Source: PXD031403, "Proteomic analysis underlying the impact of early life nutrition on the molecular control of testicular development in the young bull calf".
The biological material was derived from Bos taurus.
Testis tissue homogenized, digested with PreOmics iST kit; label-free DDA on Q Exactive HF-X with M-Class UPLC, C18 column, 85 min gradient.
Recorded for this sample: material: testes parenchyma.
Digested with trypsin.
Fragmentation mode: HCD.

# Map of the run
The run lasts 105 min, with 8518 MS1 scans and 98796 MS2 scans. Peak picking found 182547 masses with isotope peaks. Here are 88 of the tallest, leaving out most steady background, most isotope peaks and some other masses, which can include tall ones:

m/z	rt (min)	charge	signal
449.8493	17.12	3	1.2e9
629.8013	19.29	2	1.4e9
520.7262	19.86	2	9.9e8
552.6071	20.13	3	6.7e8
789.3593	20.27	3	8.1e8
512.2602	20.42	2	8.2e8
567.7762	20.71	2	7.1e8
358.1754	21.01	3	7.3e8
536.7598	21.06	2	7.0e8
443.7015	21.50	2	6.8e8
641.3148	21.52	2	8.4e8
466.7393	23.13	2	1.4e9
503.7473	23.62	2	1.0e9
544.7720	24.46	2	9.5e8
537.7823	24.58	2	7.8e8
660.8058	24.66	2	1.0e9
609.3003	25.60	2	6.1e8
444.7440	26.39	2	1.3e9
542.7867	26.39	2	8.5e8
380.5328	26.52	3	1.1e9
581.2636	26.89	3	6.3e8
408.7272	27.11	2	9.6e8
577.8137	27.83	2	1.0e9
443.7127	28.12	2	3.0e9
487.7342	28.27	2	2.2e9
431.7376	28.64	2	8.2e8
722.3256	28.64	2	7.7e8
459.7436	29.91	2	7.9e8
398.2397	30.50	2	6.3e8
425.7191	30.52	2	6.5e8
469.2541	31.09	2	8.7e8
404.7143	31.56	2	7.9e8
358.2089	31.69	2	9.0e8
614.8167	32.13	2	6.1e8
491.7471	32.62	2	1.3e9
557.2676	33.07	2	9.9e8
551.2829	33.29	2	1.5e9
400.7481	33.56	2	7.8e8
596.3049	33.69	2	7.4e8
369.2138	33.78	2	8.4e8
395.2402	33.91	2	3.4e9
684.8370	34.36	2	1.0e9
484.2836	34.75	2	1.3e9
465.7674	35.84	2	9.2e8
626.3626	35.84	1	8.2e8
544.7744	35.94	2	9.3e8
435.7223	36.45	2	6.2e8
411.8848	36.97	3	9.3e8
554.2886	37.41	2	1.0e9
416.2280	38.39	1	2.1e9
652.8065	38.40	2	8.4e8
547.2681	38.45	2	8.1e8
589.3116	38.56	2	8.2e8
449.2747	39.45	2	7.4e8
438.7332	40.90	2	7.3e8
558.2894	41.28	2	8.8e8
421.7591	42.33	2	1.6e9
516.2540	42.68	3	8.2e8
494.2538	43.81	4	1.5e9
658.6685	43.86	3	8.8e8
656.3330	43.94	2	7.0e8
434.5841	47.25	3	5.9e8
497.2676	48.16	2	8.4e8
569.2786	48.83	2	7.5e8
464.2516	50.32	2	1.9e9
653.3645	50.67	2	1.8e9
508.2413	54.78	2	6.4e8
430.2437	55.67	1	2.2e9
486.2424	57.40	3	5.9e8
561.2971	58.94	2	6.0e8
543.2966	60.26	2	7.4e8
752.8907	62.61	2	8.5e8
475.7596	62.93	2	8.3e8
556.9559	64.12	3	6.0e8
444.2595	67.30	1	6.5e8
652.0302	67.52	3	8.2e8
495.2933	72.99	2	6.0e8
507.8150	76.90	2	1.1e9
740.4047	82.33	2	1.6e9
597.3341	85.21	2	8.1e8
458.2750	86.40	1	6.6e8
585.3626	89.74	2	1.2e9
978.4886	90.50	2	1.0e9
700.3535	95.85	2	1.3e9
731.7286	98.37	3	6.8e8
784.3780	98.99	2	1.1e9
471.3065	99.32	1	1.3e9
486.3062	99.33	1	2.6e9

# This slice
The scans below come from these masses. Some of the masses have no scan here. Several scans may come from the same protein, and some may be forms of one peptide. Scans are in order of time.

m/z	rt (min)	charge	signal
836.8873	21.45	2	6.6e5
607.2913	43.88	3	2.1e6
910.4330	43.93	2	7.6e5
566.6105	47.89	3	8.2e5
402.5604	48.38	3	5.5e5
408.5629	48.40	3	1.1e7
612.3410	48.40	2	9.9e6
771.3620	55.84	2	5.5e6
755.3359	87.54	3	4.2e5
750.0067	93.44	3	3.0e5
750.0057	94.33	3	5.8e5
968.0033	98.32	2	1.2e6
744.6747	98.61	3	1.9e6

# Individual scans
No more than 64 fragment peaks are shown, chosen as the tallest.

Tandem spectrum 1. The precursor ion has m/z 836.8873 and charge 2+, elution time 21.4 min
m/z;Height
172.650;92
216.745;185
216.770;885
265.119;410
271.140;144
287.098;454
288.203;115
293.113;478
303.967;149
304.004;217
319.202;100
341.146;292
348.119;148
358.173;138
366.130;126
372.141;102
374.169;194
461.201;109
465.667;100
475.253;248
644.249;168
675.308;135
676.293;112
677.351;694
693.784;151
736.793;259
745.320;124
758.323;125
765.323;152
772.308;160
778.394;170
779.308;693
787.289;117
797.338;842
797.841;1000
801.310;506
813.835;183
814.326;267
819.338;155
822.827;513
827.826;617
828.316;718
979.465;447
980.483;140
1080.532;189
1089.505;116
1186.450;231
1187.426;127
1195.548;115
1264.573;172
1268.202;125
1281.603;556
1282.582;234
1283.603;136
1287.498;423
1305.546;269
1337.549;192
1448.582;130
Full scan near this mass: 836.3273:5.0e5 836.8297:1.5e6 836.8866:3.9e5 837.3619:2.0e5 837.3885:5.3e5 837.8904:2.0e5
Best candidate: EYVSNTSNTPSSSATK
Certainty: probable
Source protein: Ubiquitin specific peptidase 53 (USP53, A0AAA9T6U9)
Interpreted peaks:
- a2, 265.12
- b2, 293.11
- y3, 319.20
- b3-H2O, 374.17
- b4-H2O, 461.20
- y5-H2O, 475.25
- b6-H2O, 676.29
- y7, 677.35
- y8, 778.39
- y10, 979.47
- y11, 1080.53
- y13-NH3, 1264.57
- y13, 1281.60
- b13-NH3, 1337.55

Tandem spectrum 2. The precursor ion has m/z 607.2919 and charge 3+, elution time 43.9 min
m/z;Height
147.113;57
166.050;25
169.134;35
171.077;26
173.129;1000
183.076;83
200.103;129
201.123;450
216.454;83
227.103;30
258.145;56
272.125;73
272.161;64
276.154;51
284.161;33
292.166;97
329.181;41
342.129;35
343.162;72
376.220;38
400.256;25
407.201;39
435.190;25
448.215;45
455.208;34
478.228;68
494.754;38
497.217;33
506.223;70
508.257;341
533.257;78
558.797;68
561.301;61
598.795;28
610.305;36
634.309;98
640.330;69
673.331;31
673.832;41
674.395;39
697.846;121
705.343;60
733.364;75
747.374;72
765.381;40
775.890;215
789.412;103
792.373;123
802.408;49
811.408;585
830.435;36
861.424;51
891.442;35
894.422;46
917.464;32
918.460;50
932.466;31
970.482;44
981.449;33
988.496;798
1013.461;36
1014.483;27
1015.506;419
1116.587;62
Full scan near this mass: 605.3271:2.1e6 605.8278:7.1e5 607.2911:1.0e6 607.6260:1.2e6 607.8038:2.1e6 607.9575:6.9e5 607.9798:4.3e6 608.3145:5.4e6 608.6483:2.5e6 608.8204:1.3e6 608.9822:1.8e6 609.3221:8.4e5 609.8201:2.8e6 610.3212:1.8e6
Best candidate: IMHDIQTSEEM[+15.9949]LTQK
Certainty: probable
Source protein: IKBKB interacting protein (IKBIP, A0AAA9RXF3)
Interpreted peaks:
- y1, 147.11
- y2-NH3, 258.15
- y3, 376.22
- b8-NH3^2, 455.21
- b4, 497.22
- b5, 610.31
- y6-H2O, 747.37
- y6, 765.38
- y7, 894.42
- y8, 981.45
Looks chimeric with: SLAGVDYKPVSATGAEEK (3+, m/z 607.98): b2 201.12, b3 272.16, y2 276.15, b4 329.18, y5 533.26, y7 705.34, y8 792.37, y9 891.44, y10 988.50, y11 1116.59

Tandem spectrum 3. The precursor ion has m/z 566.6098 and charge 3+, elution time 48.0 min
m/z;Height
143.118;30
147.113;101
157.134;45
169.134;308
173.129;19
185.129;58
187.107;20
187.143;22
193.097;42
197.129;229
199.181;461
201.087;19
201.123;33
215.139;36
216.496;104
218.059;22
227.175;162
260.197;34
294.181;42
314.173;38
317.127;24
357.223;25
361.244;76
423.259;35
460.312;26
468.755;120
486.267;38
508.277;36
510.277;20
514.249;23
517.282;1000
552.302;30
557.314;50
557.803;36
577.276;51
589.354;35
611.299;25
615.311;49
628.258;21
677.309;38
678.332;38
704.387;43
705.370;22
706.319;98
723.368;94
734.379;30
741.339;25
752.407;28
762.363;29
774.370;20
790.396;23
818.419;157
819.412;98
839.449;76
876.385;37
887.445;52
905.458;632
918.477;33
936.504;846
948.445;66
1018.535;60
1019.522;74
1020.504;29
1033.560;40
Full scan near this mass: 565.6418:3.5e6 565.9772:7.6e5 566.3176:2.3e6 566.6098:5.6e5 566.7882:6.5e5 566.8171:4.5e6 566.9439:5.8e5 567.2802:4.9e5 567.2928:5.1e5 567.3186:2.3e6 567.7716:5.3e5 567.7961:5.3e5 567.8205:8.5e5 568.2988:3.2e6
Best candidate: RSLEEM[+15.9949]NVNTDVFK
Certainty: probable
Source protein: IKBKB interacting protein (IKBIP, A0AAA9RXF3)
Interpreted peaks:
- y1, 147.11
- y3^2, 197.13
- y2, 294.18
- b3, 357.22
- b4, 486.27
- y4, 508.28
- b5, 615.31
- y6, 723.37
- y13-H2O^2, 762.36
- b7, 876.39
- y9-CH4SO, 1019.52
Looks chimeric with: LLSNDEVTIK (2+, m/z 566.32): b2 227.18, y2 260.20, y3 361.24, y4 460.31, y5 589.35, y6 704.39, y8 905.46, y9 1018.54

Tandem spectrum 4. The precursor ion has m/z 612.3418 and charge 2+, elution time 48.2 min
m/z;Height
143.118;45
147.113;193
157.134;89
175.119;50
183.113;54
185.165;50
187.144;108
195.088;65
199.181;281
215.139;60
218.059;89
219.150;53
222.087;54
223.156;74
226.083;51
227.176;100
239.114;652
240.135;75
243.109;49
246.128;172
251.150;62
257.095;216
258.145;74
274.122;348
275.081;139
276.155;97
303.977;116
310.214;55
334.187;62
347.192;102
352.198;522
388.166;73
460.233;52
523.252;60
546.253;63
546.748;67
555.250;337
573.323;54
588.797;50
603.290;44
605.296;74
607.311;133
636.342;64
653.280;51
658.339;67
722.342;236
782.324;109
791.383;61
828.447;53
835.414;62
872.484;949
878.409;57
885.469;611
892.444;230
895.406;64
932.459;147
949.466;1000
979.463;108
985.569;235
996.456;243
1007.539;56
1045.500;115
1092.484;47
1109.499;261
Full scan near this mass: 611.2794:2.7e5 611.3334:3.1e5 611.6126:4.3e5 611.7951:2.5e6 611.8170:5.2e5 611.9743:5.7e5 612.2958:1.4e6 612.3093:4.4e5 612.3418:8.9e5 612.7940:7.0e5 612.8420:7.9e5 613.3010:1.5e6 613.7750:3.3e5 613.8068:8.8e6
Best candidate: THLPTIESAVR
Certainty: probable
Source protein: IKBKB interacting protein (IKBIP, A0AAA9RXF3)
Interpreted peaks:
- y1, 175.12
- b2, 239.11
- int SAV-H2O, 240.14
- int SAV, 258.15
- b3-H2O, 334.19
- b3, 352.20
- y8, 872.48
- y9, 985.57
Looks chimeric with: IC[+57.0215]GGLDM[+15.9949]LAEK (2+, m/z 611.79): y1 147.11, b2 274.12, y2 276.16, y3 347.19, b4 388.17, y5 607.31, y6 722.34, y8 892.44, y9 949.47, y10 1109.50

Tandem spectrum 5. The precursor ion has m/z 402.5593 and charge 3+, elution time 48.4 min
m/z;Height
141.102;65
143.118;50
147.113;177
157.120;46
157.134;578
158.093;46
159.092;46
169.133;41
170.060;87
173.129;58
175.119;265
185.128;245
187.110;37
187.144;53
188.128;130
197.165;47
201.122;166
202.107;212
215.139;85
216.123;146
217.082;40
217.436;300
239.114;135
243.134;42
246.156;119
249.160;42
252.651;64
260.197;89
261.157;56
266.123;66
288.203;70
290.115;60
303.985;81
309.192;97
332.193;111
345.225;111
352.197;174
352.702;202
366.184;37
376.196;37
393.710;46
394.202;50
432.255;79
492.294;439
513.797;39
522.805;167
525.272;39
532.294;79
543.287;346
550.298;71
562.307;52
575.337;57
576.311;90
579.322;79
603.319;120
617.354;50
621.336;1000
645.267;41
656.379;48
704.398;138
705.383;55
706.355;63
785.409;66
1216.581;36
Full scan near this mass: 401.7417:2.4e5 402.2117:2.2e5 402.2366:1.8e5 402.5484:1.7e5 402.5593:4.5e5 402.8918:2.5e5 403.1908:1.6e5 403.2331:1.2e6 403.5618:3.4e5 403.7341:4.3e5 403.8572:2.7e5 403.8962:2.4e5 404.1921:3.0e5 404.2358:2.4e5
Against scan 4, this peptide measures about 18.01 Da lighter. Recurring here: scan 4's b2, b3 and y1.
Best candidate: THLPTIE[-18.0106]SAVR
Certainty: probable
Source protein: IKBKB interacting protein (IKBIP, A0AAA9RXF3)
Interpreted peaks:
- y1-NH3, 158.09
- y1, 175.12
- b4-H2O^2, 216.12
- b2, 239.11
- b6^2, 332.19
- y3, 345.23
- b3, 352.20
- y4, 432.26
- y5-H2O, 525.27
- b5-H2O, 532.29
- y5, 543.29
- b5, 550.30
- y6, 656.38

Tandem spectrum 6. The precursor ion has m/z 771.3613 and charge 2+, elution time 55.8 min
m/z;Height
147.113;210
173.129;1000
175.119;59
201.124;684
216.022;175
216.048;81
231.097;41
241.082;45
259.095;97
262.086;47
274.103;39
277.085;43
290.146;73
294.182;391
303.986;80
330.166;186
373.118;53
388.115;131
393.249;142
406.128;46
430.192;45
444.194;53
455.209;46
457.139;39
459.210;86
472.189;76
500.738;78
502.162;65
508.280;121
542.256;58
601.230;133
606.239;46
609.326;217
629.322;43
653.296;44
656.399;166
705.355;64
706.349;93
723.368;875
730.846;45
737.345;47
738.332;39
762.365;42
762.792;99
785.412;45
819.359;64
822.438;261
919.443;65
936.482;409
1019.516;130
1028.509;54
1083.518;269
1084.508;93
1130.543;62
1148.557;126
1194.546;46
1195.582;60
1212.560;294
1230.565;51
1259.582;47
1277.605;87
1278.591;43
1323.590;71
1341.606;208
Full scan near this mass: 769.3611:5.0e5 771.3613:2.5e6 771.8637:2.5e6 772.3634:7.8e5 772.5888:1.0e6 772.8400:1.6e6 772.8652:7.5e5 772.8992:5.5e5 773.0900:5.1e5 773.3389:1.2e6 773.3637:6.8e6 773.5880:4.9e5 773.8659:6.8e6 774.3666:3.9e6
Against scan 3, this peptide measures about 156.10 Da lighter. The peaks in common include scan 3's y1, y2, y4 and y6. Moved by the same mass: scan 3's b3 to 201.12 (b2 here), b4 to 330.17 (b3 here), b5 to 459.21 (b4 here).
Best candidate: SLEEM[+15.9949]NVNTDVFK
Certainty: secure
Source protein: IKBKB interacting protein (IKBIP, A0AAA9RXF3)
Interpreted peaks:
- y1, 147.11
- a2, 173.13
- b2, 201.12
- int EE-CO, 231.10
- int EE-H2O, 241.08
- int EE, 259.10
- int M[+15.9949]N, 262.09
- int EM[+15.9949], 277.09
- y2, 294.18
- b3, 330.17
- int EEM[+15.9949]-H2O, 388.12
- y3, 393.25
- int EEM[+15.9949], 406.13
- int VNTD, 430.19
- b4, 459.21
- y4, 508.28
- y9^2, 542.26
- b5, 606.24
- y5, 609.33
- y6-H2O, 705.36
- y6-NH3, 706.35
- y6, 723.37
- prec-H2O^2, 762.37
- b7, 819.36
- y7, 822.44
- y8-NH3, 919.44
- y8, 936.48
- y9-CH4SO, 1019.52
- y9, 1083.52
- y10-CH4SO, 1148.56
- y10-H2O, 1194.55
- y10, 1212.56
- y11-CH4SO, 1277.61
- y11-H2O, 1323.59
- y11, 1341.61

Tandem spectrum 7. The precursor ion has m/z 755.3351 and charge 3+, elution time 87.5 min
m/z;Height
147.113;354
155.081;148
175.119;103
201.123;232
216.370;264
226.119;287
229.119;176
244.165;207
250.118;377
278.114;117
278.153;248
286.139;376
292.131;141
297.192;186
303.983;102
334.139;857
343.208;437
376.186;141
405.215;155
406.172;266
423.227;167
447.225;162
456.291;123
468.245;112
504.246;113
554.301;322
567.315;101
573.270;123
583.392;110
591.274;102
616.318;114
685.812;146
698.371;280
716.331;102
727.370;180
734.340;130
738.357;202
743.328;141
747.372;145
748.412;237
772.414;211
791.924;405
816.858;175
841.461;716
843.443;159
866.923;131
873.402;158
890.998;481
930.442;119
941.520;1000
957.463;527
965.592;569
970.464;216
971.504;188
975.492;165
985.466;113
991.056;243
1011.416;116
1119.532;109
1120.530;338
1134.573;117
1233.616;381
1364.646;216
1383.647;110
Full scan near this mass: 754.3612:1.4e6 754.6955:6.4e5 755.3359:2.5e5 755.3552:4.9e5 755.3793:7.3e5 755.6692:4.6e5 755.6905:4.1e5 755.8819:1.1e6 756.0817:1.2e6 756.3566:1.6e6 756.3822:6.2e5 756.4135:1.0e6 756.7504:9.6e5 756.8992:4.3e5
Best candidate: KM[+15.9949]EDLTLQMFNM[+15.9949]EDDMLK
Certainty: outside chance
Other candidates: KM[+15.9949]EDLTLQMFNMEDDM[+15.9949]LK - outside chance
These differ only in where the modification sits.
Source protein: IKBKB interacting protein (IKBIP, A0AAA9RXF3), if the peptide is right
Interpreted peaks for the first candidate:
- y1, 147.11
- b6-H2O, 716.33
- b6, 734.34
- b8-H2O, 957.46
- b8, 975.49
- y8, 1011.42

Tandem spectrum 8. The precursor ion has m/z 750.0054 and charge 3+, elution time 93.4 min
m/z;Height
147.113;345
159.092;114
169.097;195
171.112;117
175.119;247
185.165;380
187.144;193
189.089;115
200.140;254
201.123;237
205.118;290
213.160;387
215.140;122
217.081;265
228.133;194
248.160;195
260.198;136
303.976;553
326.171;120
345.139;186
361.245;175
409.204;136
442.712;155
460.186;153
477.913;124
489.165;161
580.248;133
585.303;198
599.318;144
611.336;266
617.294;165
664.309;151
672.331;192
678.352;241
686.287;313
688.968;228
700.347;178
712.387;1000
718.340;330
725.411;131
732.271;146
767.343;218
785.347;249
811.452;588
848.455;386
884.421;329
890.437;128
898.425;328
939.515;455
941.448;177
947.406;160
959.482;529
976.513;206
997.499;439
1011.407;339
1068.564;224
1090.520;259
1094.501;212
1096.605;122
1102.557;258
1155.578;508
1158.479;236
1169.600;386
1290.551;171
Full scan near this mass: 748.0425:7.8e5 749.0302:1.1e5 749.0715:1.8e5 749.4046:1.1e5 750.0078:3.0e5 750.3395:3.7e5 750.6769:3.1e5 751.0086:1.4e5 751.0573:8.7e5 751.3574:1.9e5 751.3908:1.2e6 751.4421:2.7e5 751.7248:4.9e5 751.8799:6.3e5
Best candidate: KMEDLTLQMFNM[+15.9949]EDDMLK
Certainty: favoured
Other candidates: KMEDLTLQMFNMEDDM[+15.9949]LK - outside chance
These differ only in where the modification sits.
Source protein: IKBKB interacting protein (IKBIP, A0AAA9RXF3)
Interpreted peaks for the first candidate:
- y1, 147.11
- y2, 260.20
- b5, 617.29
- b6, 718.34
- y8-CH4SO, 947.41
- b8, 959.48
- y8, 1011.41
- b9, 1090.52
- y9, 1158.48

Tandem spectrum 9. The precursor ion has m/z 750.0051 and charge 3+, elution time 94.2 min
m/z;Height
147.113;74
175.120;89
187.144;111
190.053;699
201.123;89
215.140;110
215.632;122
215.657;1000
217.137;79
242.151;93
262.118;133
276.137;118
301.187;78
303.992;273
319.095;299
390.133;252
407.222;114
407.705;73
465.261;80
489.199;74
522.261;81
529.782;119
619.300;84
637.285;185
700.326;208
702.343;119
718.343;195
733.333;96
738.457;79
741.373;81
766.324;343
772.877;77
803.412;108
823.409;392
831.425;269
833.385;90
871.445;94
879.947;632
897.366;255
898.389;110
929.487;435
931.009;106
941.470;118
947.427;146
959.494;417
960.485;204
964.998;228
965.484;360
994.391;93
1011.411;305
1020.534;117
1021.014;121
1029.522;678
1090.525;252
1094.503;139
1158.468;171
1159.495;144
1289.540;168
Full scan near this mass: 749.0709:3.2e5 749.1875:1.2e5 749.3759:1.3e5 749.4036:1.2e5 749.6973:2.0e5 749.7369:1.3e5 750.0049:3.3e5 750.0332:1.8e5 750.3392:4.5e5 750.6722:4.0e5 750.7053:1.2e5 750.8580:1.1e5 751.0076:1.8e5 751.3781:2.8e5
Best candidate: KMEDLTLQMFNMEDDM[+15.9949]LK
Certainty: secure
Source protein: IKBKB interacting protein (IKBIP, A0AAA9RXF3)
Interpreted peaks:
- y1, 147.11
- b7-NH3^2, 407.71
- int MEDL, 489.20
- y4, 522.26
- b10^2, 619.30
- y5, 637.29
- b6-H2O, 700.33
- b6, 718.34
- b12-NH3^2, 733.33
- y6, 766.32
- b7, 831.43
- y7, 897.37
- b8-H2O, 941.47
- y8-NH3, 994.39
- y8, 1011.41
- b9, 1090.53
- y9, 1158.47

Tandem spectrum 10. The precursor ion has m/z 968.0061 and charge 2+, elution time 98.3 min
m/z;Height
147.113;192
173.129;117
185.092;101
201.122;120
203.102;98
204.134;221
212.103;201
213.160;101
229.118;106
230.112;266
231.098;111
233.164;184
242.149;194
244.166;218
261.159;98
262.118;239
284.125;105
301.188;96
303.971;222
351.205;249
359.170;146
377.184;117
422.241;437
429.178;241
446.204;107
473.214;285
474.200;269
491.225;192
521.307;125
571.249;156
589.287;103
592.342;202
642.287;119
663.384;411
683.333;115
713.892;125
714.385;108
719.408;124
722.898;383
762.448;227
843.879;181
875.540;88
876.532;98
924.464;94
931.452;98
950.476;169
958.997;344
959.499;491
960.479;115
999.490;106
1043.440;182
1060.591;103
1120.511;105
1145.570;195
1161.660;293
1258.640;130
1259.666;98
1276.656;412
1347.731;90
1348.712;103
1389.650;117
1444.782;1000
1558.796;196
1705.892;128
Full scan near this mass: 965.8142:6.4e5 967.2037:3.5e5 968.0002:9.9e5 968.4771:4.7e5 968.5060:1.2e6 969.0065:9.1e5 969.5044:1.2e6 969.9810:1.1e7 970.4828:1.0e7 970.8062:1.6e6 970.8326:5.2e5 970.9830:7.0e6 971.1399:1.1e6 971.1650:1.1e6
Best candidate: QTFNPADTNALVAAVAFGK
Certainty: secure
Source protein: Mediator of RNA polymerase II transcription subunit 8 (MED8, F1MMX8)
Interpreted peaks:
- y1, 147.11
- y2, 204.13
- b2-H2O, 212.10
- int LV, 213.16
- b2, 230.11
- int VAA, 242.15
- int FN, 262.12
- int PAD, 284.13
- y3, 351.21
- b3-H2O, 359.17
- b3, 377.18
- y4, 422.24
- b4-H2O, 473.21
- b4-NH3, 474.20
- b4, 491.23
- y5, 521.31
- b5-NH3, 571.25
- y6, 592.34
- b6-NH3, 642.29
- y7, 663.38
- y15-H2O^2, 713.89
- y15-NH3^2, 714.39
- y15^2, 722.90
- y8, 762.45
- y9, 875.54
- prec-H2O^2, 959.00
- prec-NH3^2, 959.50
- b10-NH3, 1043.44
- y12, 1161.66
- y13-NH3, 1259.67
- y14, 1347.73
- y15, 1444.78
- y16, 1558.80
- y17, 1705.89

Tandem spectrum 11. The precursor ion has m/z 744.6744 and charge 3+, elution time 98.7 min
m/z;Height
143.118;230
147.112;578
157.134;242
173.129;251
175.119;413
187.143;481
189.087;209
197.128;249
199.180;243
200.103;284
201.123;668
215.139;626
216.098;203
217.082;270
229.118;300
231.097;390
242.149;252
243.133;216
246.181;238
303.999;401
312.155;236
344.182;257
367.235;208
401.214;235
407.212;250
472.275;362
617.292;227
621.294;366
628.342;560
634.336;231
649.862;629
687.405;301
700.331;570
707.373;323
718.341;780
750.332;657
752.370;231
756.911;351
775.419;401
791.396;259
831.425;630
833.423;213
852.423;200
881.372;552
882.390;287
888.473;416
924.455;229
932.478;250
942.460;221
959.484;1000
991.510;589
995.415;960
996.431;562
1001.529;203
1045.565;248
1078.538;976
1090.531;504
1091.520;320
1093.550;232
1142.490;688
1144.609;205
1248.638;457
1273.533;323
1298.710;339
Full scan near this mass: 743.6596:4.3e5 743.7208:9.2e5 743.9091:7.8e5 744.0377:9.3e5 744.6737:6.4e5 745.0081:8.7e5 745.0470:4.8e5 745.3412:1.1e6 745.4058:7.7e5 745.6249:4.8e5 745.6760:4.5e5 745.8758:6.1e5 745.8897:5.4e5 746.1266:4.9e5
Against scan 9, this peptide measures about 15.99 Da lighter. Shared peaks include that scan's b6, b7, b9 and y1. Shifted by that mass: scan 9's y5 to 621.29, y6 to 750.33, y7 to 881.37, y8 to 995.42, y9 to 1142.49.
Best candidate: KMEDLTLQMFNMEDDMLK
Certainty: secure
Source protein: IKBKB interacting protein (IKBIP, A0AAA9RXF3)
Interpreted peaks:
- y1, 147.11
- b7-H2O^2, 407.21
- b5, 617.29
- y5, 621.29
- b6-H2O, 700.33
- b6, 718.34
- y6, 750.33
- b7, 831.43
- y7, 881.37
- b8-NH3, 942.46
- b8, 959.48
- y8, 995.42
- b9, 1090.53
- y9, 1142.49
- y10, 1273.53

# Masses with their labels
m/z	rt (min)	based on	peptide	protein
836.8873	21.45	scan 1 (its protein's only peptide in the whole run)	EYVSNTSNTPSSSATK	USP53 (rests on one peptide)
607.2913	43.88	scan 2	IMHDIQTSEEM[+15.9949]LTQK	IKBIP
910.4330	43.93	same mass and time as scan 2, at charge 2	IMHDIQTSEEM[+15.9949]LTQK	IKBIP
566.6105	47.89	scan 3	RSLEEM[+15.9949]NVNTDVFK	IKBIP
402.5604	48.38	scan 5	THLPTIE[-18.0106]SAVR	IKBIP
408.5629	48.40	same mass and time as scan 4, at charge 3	THLPTIESAVR	IKBIP
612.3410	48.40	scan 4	THLPTIESAVR	IKBIP
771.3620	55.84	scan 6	SLEEM[+15.9949]NVNTDVFK	IKBIP
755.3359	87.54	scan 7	KM[+15.9949]EDLTLQMFNM[+15.9949]EDDMLK (only a guess)	IKBIP, if the peptide is right
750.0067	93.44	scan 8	KMEDLTLQMFNM[+15.9949]EDDMLK (site uncertain)	IKBIP
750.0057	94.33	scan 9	KMEDLTLQMFNMEDDM[+15.9949]LK	IKBIP
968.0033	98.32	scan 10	QTFNPADTNALVAAVAFGK	MED8
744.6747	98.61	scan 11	KMEDLTLQMFNMEDDMLK	IKBIP

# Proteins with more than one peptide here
- Scans 2, 3, 4, 5, 6, 8, 9 and 11: 5 peptides of IKBKB interacting protein (IKBIP, A0AAA9RXF3). These scans cover residues 148-162, 179-192, 289-299 and 314-331 of its 395 residues. Scan 7 may belong here too.